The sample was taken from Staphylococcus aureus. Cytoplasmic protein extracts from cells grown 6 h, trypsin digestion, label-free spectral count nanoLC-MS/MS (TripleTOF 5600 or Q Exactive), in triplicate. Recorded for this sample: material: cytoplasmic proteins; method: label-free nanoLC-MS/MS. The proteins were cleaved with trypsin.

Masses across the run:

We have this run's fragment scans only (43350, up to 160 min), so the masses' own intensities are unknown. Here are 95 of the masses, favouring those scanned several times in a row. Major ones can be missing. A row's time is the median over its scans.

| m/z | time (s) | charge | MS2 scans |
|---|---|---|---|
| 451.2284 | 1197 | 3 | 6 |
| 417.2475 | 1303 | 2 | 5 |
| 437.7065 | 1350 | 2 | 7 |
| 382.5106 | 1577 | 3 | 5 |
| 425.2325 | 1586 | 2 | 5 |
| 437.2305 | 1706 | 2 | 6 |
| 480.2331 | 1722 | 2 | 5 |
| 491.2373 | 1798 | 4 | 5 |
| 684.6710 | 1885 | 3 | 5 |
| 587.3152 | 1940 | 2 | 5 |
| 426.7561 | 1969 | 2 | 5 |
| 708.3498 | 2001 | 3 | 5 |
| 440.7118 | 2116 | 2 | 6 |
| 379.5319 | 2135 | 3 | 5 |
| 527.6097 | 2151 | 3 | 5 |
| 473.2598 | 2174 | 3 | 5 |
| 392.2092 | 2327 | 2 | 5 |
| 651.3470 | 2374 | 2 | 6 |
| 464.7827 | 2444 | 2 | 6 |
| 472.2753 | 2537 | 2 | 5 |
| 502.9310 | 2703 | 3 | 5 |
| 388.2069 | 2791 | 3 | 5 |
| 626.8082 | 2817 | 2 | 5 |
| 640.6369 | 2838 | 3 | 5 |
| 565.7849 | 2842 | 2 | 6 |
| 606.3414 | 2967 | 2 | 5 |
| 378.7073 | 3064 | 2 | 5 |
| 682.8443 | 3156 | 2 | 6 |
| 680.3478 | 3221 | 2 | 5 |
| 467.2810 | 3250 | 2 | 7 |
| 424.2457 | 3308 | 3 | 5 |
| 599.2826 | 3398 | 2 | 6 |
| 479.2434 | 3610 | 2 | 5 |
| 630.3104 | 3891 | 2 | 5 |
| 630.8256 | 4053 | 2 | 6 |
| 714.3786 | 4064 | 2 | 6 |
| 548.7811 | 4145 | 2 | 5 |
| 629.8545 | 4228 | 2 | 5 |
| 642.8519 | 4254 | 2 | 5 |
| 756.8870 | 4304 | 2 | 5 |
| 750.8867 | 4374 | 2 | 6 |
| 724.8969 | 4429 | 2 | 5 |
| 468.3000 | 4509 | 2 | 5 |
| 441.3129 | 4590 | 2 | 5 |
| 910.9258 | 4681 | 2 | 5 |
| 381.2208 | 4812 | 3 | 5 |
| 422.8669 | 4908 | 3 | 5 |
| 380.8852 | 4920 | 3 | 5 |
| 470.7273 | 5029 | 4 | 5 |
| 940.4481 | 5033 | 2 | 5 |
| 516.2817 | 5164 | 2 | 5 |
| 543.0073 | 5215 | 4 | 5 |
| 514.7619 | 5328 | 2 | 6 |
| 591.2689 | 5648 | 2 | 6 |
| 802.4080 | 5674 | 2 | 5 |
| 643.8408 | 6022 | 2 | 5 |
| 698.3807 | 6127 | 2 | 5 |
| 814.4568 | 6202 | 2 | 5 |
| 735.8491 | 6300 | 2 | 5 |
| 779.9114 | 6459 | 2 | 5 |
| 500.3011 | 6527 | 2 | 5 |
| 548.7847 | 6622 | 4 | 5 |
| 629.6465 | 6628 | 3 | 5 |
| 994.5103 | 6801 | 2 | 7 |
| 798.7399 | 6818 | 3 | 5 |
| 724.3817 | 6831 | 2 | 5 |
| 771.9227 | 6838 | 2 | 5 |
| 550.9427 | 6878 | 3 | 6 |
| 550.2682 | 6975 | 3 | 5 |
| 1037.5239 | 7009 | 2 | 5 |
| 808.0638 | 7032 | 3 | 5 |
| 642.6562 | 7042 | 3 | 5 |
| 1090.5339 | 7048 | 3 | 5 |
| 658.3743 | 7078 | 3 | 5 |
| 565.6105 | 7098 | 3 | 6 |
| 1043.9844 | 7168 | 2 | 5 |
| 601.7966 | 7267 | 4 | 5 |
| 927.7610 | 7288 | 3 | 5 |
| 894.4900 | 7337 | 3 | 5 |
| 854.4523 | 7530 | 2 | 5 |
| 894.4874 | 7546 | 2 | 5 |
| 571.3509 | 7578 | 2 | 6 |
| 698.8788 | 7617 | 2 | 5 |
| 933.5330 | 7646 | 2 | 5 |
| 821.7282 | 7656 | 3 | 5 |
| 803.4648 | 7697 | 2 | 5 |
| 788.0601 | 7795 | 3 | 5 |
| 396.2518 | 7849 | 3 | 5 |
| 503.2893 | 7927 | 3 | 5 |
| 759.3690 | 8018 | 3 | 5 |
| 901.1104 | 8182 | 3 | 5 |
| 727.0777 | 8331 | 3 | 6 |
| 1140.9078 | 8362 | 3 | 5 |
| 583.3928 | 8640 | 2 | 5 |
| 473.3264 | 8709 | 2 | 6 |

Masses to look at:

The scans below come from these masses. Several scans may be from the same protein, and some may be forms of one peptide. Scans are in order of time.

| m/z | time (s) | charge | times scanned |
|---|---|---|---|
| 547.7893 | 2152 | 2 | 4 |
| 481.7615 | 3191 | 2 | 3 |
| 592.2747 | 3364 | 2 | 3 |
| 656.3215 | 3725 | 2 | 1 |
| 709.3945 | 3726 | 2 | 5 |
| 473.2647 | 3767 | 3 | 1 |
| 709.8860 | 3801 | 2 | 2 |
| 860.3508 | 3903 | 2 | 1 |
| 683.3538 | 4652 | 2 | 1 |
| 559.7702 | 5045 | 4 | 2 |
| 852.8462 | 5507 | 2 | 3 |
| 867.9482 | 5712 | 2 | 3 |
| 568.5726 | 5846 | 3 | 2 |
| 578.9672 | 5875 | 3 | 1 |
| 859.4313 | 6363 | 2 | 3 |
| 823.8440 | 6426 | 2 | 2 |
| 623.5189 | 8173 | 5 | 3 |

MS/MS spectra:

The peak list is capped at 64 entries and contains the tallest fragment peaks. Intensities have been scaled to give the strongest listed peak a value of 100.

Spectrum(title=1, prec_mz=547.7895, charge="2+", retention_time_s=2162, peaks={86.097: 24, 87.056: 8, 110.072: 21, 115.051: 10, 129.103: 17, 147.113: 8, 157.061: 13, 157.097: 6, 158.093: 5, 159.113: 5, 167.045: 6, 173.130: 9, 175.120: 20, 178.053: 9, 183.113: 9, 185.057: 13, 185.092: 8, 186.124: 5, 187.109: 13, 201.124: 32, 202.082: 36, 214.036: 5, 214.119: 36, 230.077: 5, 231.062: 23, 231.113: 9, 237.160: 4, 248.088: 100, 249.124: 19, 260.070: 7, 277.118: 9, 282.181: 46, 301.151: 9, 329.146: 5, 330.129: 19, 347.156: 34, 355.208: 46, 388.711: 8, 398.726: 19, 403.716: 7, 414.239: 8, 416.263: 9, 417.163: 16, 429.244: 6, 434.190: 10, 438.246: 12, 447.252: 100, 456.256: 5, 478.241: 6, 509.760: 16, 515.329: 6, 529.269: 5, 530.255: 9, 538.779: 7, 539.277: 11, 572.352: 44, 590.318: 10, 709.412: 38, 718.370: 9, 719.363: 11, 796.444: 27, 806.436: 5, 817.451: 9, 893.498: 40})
Peaks accounted for:
175.120  y1 +R
416.263  y3 +IQ
515.329  y4 +V
572.352  y5 +G
709.412  y6 +H
355.208  y6^2
796.444  y7 +S
398.726  y7^2
893.498  y8 +P
447.252  y8^2
202.082  b2 +SN
158.093  y1-NH3
438.246  y8-H2O^2
185.057  b2-NH3
538.779  p-H2O^2
539.277  p-NH3^2
129.103  int. GV-CO
157.097  int. GV
185.092  int. PS
478.241  int. PSHGV
86.097  immonium L/I
87.056  immonium N
110.072  immonium H
Best match: SNPSHGVIQR (99%)

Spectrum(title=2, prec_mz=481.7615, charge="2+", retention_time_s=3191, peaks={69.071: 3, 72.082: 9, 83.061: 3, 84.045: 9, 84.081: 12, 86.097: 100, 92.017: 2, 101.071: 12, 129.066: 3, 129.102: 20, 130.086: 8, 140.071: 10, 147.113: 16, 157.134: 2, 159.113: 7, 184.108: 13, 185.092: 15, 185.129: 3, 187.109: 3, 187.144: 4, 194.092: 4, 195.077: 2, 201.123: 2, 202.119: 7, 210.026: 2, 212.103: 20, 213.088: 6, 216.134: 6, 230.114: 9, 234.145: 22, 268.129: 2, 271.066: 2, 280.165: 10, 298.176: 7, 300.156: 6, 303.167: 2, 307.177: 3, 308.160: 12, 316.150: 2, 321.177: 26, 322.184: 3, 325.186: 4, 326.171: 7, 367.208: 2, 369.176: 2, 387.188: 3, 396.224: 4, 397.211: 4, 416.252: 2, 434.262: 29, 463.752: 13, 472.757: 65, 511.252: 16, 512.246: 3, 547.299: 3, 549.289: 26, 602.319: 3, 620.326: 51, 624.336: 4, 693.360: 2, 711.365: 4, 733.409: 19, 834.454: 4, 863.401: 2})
Peaks accounted for:
147.113  y1 +K
234.145  y2 +S
321.177  y3 +S
434.262  y4 +L
549.289  y5 +D
620.326  y6 +A
733.409  y7 +I
367.208  y7^2
834.454  y8 +T
230.114  b2 +QT
129.102  y1-H2O
130.086  y1-NH3
216.134  y2-H2O
303.167  y3-H2O
416.252  y4-H2O
602.319  y6-H2O
212.103  b2-H2O
213.088  b2-NH3
325.186  b3-H2O
326.171  b3-NH3
396.224  b4-H2O
397.211  b4-NH3
511.252  b5-H2O
624.336  b6-H2O
711.365  b7-H2O
101.071  a1
202.119  a2
472.757  p-H2O^2
157.134  int. IA-CO
185.129  int. IA
201.123  int. LS
300.156  int. IAD
316.150  int. DLS
387.188  int. ADLS
84.045  immonium Q-NH3
84.081  immonium K-NH3
86.097  immonium L/I
Best match: QTIADLSSK (99%)

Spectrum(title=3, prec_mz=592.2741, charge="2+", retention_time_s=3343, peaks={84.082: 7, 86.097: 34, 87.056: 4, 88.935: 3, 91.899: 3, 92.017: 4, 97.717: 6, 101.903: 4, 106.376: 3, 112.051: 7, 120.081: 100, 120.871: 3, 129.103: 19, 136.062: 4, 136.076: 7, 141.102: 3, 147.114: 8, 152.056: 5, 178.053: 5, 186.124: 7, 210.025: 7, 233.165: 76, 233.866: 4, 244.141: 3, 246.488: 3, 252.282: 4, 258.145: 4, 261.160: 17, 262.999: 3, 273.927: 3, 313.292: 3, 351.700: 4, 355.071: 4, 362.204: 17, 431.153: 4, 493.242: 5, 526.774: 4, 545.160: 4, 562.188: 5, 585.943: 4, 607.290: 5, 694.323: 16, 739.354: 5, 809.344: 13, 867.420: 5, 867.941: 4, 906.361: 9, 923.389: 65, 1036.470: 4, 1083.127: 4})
Peaks accounted for:
147.114  y1 +K
362.204  y3 +SQ
493.242  y4 +M
607.290  y5 +N
694.323  y6 +S
809.344  y7 +D
923.389  y8 +N
1036.470  y9 +L
261.160  b2 +FL
129.103  y1-H2O
258.145  y2-NH3
906.361  y8-NH3
233.165  a2
431.153  int. NDSN
84.082  immonium K-NH3
86.097  immonium L/I
87.056  immonium N
120.081  immonium F
Best match: FLNDSNMSQK (99%)

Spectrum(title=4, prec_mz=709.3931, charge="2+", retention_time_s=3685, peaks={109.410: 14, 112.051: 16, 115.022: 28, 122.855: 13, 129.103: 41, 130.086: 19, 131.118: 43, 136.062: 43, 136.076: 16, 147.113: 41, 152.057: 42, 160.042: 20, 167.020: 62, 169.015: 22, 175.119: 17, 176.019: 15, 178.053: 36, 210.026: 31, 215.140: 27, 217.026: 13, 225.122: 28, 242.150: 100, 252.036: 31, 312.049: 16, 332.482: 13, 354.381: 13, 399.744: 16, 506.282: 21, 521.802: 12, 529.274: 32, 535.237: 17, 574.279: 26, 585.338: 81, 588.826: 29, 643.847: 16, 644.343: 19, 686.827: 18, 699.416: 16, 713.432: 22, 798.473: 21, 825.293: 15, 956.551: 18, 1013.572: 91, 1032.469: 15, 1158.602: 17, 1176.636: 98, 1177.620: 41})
Peaks accounted for:
147.113  y1 +K
585.338  y5
713.432  y6 +K
956.551  y9 +GSV
1013.572  y10 +G
1176.636  y11 +Y
588.826  y11^2
242.150  b2 +IQ
1158.602  b11
129.103  y1-H2O
130.086  y1-NH3
643.847  y12-H2O^2
644.343  y12-NH3^2
225.122  b2-NH3
136.076  immonium Y
Best match: IQYGGSVKPNNIK (99%)

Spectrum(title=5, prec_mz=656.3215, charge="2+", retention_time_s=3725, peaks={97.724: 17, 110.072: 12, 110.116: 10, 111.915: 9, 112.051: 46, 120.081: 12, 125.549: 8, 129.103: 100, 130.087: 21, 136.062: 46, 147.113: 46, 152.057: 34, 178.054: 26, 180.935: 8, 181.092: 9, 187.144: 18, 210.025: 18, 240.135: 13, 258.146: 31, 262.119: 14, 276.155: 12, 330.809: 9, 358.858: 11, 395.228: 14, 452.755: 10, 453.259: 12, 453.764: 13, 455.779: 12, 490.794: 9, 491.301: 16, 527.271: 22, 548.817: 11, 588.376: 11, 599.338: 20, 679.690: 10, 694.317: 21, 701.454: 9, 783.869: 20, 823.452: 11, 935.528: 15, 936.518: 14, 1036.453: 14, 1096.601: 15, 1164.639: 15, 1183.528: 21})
Compared with scan 3, this peptide measures about 128.09 Da heavier. Shared peaks include scan 3's y1, y6 and y9.
Peaks accounted for:
147.113  y1 +K
694.317  y6
1036.453  y9 +LND
1183.528  y10 +F
129.103  y1-H2O
130.087  y1-NH3
258.146  y2-NH3
120.081  immonium F
Best match: KFLNDSNMSQK (90%)

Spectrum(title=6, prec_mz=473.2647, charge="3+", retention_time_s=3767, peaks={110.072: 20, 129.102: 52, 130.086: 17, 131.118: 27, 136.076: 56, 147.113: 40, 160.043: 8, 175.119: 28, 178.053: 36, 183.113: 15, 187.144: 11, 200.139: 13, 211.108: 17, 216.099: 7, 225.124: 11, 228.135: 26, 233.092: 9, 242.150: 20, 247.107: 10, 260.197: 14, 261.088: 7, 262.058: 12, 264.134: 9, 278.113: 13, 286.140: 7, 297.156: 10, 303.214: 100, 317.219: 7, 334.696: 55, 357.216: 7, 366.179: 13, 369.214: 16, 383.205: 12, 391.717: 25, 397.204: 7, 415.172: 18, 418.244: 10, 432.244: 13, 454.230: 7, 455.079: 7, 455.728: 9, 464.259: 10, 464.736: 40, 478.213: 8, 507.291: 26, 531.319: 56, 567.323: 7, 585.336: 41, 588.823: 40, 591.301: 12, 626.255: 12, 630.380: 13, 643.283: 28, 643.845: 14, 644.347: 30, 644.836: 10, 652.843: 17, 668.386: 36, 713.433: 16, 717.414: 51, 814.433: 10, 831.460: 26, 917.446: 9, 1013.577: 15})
The same neutral mass as scan 4, in a different charge state. Recurring here: scan 4's b2, y1, y5, y6, y10 and y11^2.
Peaks accounted for:
147.113  y1 +K
260.197  y2 +I
585.336  y5 +PNN
713.433  y6 +K
357.216  y6^2
1013.577  y10
507.291  y10^2
588.823  y11^2 +Y
242.150  b2 +IQ
129.102  y1-H2O
130.086  y1-NH3
643.845  y12-H2O^2
225.124  b2-NH3
278.113  int. YGG
136.076  immonium Y
Best match: IQYGGSVKPNNIK (99%)
Probable second peptide in the scan: LNSVVDAVK (2+), giving b2 228.135, y3 317.219, y4 432.244, y6 630.380, y7 717.414, y8 831.460

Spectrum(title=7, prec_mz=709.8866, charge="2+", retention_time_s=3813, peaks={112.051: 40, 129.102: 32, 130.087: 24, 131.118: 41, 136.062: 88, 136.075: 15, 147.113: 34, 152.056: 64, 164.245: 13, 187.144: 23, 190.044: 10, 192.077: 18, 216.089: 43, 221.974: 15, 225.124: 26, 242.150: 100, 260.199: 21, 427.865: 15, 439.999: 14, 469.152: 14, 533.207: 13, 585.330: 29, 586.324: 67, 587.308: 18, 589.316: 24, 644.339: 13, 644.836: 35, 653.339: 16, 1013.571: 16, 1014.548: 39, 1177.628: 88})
Against scan 6, this peptide measures about 0.99 Da heavier. The peaks in common include that scan's b2, y1 and y2. Shifted by that mass, divided by the ion's charge: scan 6's y5 to 586.324, y10 to 1014.548, y11^2 to 589.316.
Peaks accounted for:
147.113  y1 +K
260.199  y2 +I
586.324  y5 +PNN(+0.98)
1014.548  y10
1177.628  y11 +Y
589.316  y11^2
653.339  y12^2 +Q
242.150  b2 +IQ
129.102  y1-H2O
130.087  y1-NH3
644.339  y12-H2O^2
644.836  y12-NH3^2
225.124  b2-NH3
136.075  immonium Y
Best match: IQYGGSVKPNN(+0.98)IK (50%); alternatively IQYGGSVKPN(+0.98)NIK (45%)
These differ only in where the modification sits.

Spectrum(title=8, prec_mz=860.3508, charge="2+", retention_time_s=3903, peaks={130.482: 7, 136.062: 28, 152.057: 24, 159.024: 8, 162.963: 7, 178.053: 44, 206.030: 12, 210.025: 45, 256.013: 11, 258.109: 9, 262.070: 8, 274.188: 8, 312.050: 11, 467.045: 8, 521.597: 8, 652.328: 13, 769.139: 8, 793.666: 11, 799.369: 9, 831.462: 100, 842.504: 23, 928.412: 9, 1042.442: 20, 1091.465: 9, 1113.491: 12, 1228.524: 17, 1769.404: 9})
Peaks accounted for:
274.188  y2 +VR
652.328  y5 +C(+57.02)AF
799.369  y6 +M(+15.99)
928.412  y7 +E
1042.442  y8 +N
1113.491  y9 +A
1228.524  y10 +D
258.109  b3-H2O
Best match: SSTSEDANEM(+15.99)C(+57.02)AFVR (95%)

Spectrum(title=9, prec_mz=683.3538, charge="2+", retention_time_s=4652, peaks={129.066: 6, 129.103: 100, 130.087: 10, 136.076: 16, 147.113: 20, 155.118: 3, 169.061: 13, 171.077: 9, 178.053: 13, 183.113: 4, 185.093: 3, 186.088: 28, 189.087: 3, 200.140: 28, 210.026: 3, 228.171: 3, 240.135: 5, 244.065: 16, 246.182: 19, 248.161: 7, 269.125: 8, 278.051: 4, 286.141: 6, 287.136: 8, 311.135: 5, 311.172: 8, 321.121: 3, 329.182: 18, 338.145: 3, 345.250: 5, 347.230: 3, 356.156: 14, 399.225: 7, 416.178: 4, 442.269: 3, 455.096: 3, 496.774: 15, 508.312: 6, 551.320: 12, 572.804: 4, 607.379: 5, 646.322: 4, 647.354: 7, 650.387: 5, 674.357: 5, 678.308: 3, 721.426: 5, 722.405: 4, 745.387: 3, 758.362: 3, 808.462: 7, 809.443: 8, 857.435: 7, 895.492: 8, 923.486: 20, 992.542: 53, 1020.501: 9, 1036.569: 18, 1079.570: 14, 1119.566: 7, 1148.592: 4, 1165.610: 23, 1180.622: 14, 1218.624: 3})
Peaks accounted for:
147.113  y1 +K
248.161  y2 +T
347.230  y3 +V
551.320  y5 +GF
650.387  y6 +V
721.426  y7 +A
808.462  y8 +S
895.492  y9 +S
992.542  y10 +P
496.774  y10^2
1079.570  y11 +S
1180.622  y12 +T
186.088  b2 +GQ
287.136  b3 +T
129.103  y1-H2O
130.087  y1-NH3
169.061  b2-NH3
269.125  b3-H2O
356.156  b4-H2O
674.357  p-H2O^2
286.141  int. TSP
Best match: GQTSPSSAVGFVTK (99%)
Probable second peptide in the scan: AKELNSDVYVVK (2+), giving b2 200.140, y2 246.182, b3 329.182, y3 345.250, b4 442.269, y4 508.312, y5 607.379, y6 722.405, y7 809.443, b8 857.435, y8 923.486, b9 1020.501, y9 1036.569, b10 1119.566, y10 1165.610

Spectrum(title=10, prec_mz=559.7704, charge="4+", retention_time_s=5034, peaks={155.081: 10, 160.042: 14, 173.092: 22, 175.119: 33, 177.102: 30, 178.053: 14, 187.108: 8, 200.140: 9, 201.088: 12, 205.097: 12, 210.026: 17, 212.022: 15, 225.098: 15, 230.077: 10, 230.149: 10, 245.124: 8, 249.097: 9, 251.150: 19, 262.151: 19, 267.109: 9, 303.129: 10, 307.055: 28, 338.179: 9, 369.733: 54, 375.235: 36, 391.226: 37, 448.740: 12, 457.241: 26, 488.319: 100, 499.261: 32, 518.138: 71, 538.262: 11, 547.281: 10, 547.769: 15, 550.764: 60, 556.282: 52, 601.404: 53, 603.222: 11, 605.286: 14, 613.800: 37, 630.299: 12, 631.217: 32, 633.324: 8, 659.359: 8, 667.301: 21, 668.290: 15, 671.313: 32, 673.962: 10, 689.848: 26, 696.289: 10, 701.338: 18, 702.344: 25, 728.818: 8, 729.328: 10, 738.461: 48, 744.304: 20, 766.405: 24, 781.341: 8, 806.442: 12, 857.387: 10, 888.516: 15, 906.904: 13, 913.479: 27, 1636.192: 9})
Peaks accounted for: none
Best match: no peptide assigned

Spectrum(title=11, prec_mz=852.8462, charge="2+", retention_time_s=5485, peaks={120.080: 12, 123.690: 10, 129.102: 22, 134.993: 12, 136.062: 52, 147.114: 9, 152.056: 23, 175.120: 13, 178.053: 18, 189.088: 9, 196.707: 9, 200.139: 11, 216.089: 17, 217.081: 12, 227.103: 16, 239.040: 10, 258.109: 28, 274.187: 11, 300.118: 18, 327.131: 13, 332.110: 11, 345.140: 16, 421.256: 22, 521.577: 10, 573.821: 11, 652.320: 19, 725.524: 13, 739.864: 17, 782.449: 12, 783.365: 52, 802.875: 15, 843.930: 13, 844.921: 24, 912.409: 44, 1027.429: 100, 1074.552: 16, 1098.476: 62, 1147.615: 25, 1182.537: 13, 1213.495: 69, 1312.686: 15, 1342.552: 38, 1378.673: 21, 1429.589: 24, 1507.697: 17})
Compared with scan 8, this peptide measures about 15.01 Da lighter. Recurring here: that scan's y2 and y5. Shifted by that mass: that scan's y8 to 1027.429, y9 to 1098.476, y10 to 1213.495.
Peaks accounted for:
175.120  y1 +R
274.187  y2 +V
421.256  y3 +F
652.320  y5 +C(+57.02)A
783.365  y6 +M
912.409  y7 +E
1027.429  y8 +N(+0.98)
1098.476  y9 +A
1213.495  y10 +D
1342.552  y11 +E
1429.589  y12 +S
258.109  b3-H2O
345.140  b4-H2O
189.088  int. ST
217.081  int. SE
332.110  int. SED
120.080  immonium F
Best match: SSTSEDAN(+0.98)EMC(+57.02)AFVR (99%)

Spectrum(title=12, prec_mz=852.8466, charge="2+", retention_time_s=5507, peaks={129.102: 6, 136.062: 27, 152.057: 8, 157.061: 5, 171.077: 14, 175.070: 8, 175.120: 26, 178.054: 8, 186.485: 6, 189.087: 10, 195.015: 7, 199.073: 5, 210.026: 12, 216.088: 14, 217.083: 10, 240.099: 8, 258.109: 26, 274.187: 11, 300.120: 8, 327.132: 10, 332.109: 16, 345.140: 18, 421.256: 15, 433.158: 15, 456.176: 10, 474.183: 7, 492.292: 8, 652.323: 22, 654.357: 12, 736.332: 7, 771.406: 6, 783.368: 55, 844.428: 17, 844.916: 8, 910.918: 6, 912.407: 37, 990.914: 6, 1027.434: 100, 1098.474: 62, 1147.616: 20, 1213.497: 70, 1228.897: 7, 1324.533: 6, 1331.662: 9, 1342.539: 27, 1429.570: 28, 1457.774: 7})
The same precursor as scan 11 and at about the same time. Shared peaks include scan 11's y5, y6, y7, y8, y9, y10, y11 and y12.
Peaks accounted for:
175.120  y1 +R
274.187  y2 +V
421.256  y3 +F
492.292  y4 +A
652.323  y5 +C(+57.02)
783.368  y6 +M
912.407  y7 +E
1027.434  y8 +N(+0.98)
1098.474  y9 +A
1213.497  y10 +D
1342.539  y11 +E
1429.570  y12 +S
175.070  b2 +SS
1324.533  y11-H2O
157.061  b2-H2O
258.109  b3-H2O
345.140  b4-H2O
474.183  b5-H2O
171.077  int. ST-H2O
189.087  int. ST
199.073  int. SE-H2O
217.083  int. SE
332.109  int. SED
433.158  int. TSED
Best match: SSTSEDAN(+0.98)EMC(+57.02)AFVR (99%)

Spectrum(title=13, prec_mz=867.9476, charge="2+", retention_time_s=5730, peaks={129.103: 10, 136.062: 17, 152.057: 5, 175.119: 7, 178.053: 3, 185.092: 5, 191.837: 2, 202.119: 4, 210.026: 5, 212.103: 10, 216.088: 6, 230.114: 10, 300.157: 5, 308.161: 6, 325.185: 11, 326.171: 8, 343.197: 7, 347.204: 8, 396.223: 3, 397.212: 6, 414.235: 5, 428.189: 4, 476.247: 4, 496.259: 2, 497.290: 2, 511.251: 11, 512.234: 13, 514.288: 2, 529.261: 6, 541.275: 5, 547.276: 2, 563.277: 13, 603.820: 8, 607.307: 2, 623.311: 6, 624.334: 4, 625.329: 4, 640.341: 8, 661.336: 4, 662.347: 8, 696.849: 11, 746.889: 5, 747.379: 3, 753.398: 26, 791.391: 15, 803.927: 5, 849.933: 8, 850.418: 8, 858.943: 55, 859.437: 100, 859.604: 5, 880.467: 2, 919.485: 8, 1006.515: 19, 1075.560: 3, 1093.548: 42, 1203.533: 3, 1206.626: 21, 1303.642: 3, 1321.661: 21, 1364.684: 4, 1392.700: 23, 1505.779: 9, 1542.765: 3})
Against scan 2, this peptide measures about 772.37 Da heavier. The peaks in common include that scan's b2. Shifted by that mass: scan 2's y1 to 919.485 (y8 here), y2 to 1006.515 (y9 here), y3 to 1093.548 (y10 here), y4 to 1206.626 (y11 here), y5 to 1321.661 (y12 here).
Peaks accounted for:
175.119  y1 +R
347.204  y3 +AT
476.247  y4 +E
563.277  y5 +S
662.347  y6 +V
791.391  y7 +E
919.485  y8 +K
1006.515  y9 +S
1093.548  y10 +S
547.276  y10^2
1206.626  y11 +L
603.820  y11^2
1321.661  y12 +D
661.336  y12^2
1392.700  y13 +A
696.849  y13^2
1505.779  y14 +I
753.398  y14^2
803.927  y15^2 +T
230.114  b2 +QT
343.197  b3 +I
414.235  b4 +A
529.261  b5 +D
1303.642  y12-H2O
212.103  b2-H2O
325.185  b3-H2O
326.171  b3-NH3
396.223  b4-H2O
397.212  b4-NH3
511.251  b5-H2O
512.234  b5-NH3
624.334  b6-H2O
1542.765  b15-H2O
202.119  a2
858.943  p-H2O^2
859.437  p-NH3^2
300.157  int. IAD
Best match: QTIADLSSKEVSEATR (99%)

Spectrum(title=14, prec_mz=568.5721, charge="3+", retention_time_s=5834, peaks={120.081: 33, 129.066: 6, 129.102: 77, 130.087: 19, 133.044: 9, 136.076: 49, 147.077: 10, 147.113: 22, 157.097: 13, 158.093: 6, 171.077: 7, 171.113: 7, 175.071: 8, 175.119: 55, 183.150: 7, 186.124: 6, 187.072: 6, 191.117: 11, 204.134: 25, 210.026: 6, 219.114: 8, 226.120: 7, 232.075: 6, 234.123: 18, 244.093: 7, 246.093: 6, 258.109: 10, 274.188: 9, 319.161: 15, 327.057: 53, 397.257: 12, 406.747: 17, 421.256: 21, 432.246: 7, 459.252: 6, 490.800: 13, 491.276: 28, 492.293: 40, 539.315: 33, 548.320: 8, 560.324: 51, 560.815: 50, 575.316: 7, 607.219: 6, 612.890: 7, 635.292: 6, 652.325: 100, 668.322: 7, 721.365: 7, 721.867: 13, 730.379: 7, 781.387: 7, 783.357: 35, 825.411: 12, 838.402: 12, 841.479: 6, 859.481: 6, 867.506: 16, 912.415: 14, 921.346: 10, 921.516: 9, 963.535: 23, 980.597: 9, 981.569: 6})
Against scan 11, this peptide measures about 0.98 Da lighter. Shared peaks include scan 11's y1, y2, y3, y5 and y7.
Peaks accounted for:
175.119  y1 +R
274.188  y2 +V
421.256  y3 +F
492.293  y4 +A
652.325  y5 +C(+57.02)
912.415  y7 +EM
175.071  b2 +SS
607.219  b6
921.346  b9 +ANE
158.093  y1-NH3
635.292  y5-NH3
258.109  b3-H2O
147.077  a2
120.081  immonium F
133.044  immonium C(cam)
Best match: SSTSEDANEMC(+57.02)AFVR (99%)

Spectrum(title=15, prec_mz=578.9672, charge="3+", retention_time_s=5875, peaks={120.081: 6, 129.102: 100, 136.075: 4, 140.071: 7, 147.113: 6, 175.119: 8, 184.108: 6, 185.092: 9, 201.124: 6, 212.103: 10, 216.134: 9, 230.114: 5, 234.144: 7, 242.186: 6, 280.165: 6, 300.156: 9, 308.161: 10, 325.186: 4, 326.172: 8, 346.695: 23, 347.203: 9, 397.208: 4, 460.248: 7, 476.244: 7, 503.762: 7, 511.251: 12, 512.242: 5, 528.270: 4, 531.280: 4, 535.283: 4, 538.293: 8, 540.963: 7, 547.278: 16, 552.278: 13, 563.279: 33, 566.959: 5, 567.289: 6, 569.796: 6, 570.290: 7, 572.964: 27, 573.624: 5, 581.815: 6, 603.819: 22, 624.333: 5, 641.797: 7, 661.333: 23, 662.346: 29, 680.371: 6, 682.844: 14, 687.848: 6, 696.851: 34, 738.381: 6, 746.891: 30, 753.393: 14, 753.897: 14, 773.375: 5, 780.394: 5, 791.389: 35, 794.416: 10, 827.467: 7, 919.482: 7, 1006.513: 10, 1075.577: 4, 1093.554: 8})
The same neutral mass as scan 13, at another charge, but 2 min later. The peaks in common include that scan's y8, y9, y10, y10^2, y11^2, y12^2, y13^2 and y14^2.
Peaks accounted for:
175.119  y1 +R
347.203  y3 +AT
476.244  y4 +E
563.279  y5 +S
662.346  y6 +V
791.389  y7 +E
919.482  y8 +K
460.248  y8^2
1006.513  y9 +S
503.762  y9^2
1093.554  y10 +S
547.278  y10^2
603.819  y11^2 +L
661.333  y12^2 +D
696.851  y13^2 +A
753.393  y14^2 +I
230.114  b2 +QT
773.375  y7-H2O
687.848  y13-H2O^2
212.103  b2-H2O
325.186  b3-H2O
326.172  b3-NH3
397.208  b4-NH3
511.251  b5-H2O
624.333  b6-H2O
528.270  b10-H2O^2
572.964  p-H2O^3
201.124  int. LS
216.134  int. SK
300.156  int. IAD
753.897  y14^2 13C
Best match: QTIADLSSKEVSEATR (99%)

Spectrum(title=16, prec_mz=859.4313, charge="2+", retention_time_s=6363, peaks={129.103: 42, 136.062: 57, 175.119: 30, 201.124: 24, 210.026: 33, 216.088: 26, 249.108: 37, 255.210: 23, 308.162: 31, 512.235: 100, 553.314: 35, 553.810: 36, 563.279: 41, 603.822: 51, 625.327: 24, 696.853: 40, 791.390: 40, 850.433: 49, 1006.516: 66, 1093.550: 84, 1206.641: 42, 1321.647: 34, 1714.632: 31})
Relative to scan 15, the neutral mass is about 17.03 Da lighter. Recurring here: that scan's y1, y5, y7, y9, y10, y11^2 and y13^2.
Peaks accounted for:
175.119  y1 +R
563.279  y5
791.390  y7 +EV
1006.516  y9 +SK
1093.550  y10 +S
1206.641  y11 +L
603.822  y11^2
696.853  y13^2 +AD
512.235  b5
308.162  b3-H2O
850.433  p-H2O^2
201.124  int. LS
Best match: (-17.03)-QTIADLSSKEVSEATR (99%)

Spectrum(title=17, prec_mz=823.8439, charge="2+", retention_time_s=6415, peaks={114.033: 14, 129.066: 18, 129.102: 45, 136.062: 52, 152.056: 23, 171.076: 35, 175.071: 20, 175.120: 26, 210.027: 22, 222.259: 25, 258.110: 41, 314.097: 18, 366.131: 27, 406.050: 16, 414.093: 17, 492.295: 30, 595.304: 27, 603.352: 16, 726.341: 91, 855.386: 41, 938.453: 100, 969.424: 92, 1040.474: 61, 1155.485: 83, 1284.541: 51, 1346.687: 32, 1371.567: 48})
Against scan 14, this peptide measures about 57.02 Da lighter. Shared peaks include scan 14's b2, y1 and y4. Shifted by that mass: that scan's y5 to 595.304, y7 to 855.386.
Peaks accounted for:
175.120  y1 +R
492.295  y4 +AFV
595.304  y5 +C
726.341  y6 +M
855.386  y7 +E
969.424  y8 +N
1040.474  y9 +A
1155.485  y10 +D
1284.541  y11 +E
1371.567  y12 +S
175.071  b2 +SS
258.110  b3-H2O
Best match: SSTSEDANEMCAFVR (99%)

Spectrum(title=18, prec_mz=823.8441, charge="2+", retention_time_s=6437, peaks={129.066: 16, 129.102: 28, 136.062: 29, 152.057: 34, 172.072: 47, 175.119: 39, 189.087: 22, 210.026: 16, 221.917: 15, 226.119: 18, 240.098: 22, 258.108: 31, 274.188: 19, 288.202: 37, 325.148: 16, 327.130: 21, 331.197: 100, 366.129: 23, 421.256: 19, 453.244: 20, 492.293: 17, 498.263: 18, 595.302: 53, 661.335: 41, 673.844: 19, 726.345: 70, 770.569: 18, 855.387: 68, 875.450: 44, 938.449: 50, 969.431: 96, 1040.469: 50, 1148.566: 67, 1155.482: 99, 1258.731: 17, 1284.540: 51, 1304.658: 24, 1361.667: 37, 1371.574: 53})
The same precursor as scan 17 and at about the same time. Recurring here: scan 17's y4, y5, y6, y7, y8, y9, y11 and y12.
Peaks accounted for:
175.119  y1 +R
274.188  y2 +V
421.256  y3 +F
492.293  y4 +A
595.302  y5 +C
726.345  y6 +M
855.387  y7 +E
969.431  y8 +N
1040.469  y9 +A
1284.540  y11 +ED
1371.574  y12 +S
258.108  b3-H2O
189.087  int. ST
Best match: SSTSEDANEMCAFVR (99%)

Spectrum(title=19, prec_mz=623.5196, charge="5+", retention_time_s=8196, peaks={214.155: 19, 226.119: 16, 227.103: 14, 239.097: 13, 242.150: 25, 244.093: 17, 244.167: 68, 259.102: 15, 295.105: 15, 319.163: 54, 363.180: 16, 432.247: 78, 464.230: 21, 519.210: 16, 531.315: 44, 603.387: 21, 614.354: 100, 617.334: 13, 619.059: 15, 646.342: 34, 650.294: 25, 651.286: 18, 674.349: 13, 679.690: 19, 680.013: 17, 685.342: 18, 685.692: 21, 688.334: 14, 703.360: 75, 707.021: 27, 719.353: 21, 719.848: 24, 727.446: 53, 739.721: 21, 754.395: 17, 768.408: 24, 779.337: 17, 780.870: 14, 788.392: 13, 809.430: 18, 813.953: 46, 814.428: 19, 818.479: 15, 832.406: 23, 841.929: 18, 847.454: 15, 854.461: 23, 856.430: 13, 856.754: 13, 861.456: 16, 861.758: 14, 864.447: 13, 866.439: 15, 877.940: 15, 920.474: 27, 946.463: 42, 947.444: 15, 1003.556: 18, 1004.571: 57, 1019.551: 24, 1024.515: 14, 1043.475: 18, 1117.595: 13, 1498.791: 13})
Peaks accounted for: none
Best match: unknown

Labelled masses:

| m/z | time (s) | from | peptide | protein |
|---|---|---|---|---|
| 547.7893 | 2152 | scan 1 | SNPSHGVIQR | Helix-turn-helix transcriptional regulator (A0A517KMN3) |
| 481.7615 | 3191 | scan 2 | QTIADLSSK | tpiA |
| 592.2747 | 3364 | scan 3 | FLNDSNMSQK | Helix-turn-helix transcriptional regulator (A0A517KMN3) |
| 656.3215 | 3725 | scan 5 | KFLNDSNMSQK | Helix-turn-helix transcriptional regulator (A0A517KMN3) |
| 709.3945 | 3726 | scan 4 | IQYGGSVKPNNIK | tpiA |
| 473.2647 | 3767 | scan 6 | IQYGGSVKPNNIK | tpiA |
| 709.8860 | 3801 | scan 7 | IQYGGSVKPNN(+0.98)IK (site uncertain) | tpiA |
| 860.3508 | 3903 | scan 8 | SSTSEDANEM(+15.99)C(+57.02)AFVR | tpiA |
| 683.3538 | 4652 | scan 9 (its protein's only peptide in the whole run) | GQTSPSSAVGFVTK | porB (rests on one peptide) |
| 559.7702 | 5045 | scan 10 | unlabelled | - |
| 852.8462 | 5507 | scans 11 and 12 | SSTSEDAN(+0.98)EMC(+57.02)AFVR | tpiA |
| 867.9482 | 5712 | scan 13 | QTIADLSSKEVSEATR | tpiA |
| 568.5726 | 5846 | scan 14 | SSTSEDANEMC(+57.02)AFVR | tpiA |
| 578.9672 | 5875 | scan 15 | QTIADLSSKEVSEATR | tpiA |
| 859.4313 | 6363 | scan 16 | (-17.03)-QTIADLSSKEVSEATR | tpiA |
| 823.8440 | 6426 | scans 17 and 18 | SSTSEDANEMCAFVR | tpiA |
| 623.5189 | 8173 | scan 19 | unlabelled | - |

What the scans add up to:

- Scans 1, 3 and 5: 3 peptides of Helix-turn-helix transcriptional regulator (FP483_15000, A0A517KMN3). These scans cover residues 15-25 and 46-55 of its 237 residues.
- Scans 2, 4, 6, 7, 8, 11, 12, 13, 14, 15, 16, 17 and 18: 4 peptides of Triosephosphate isomerase (tpiA, P68823). These scans cover residues 179-222 of its 253 residues.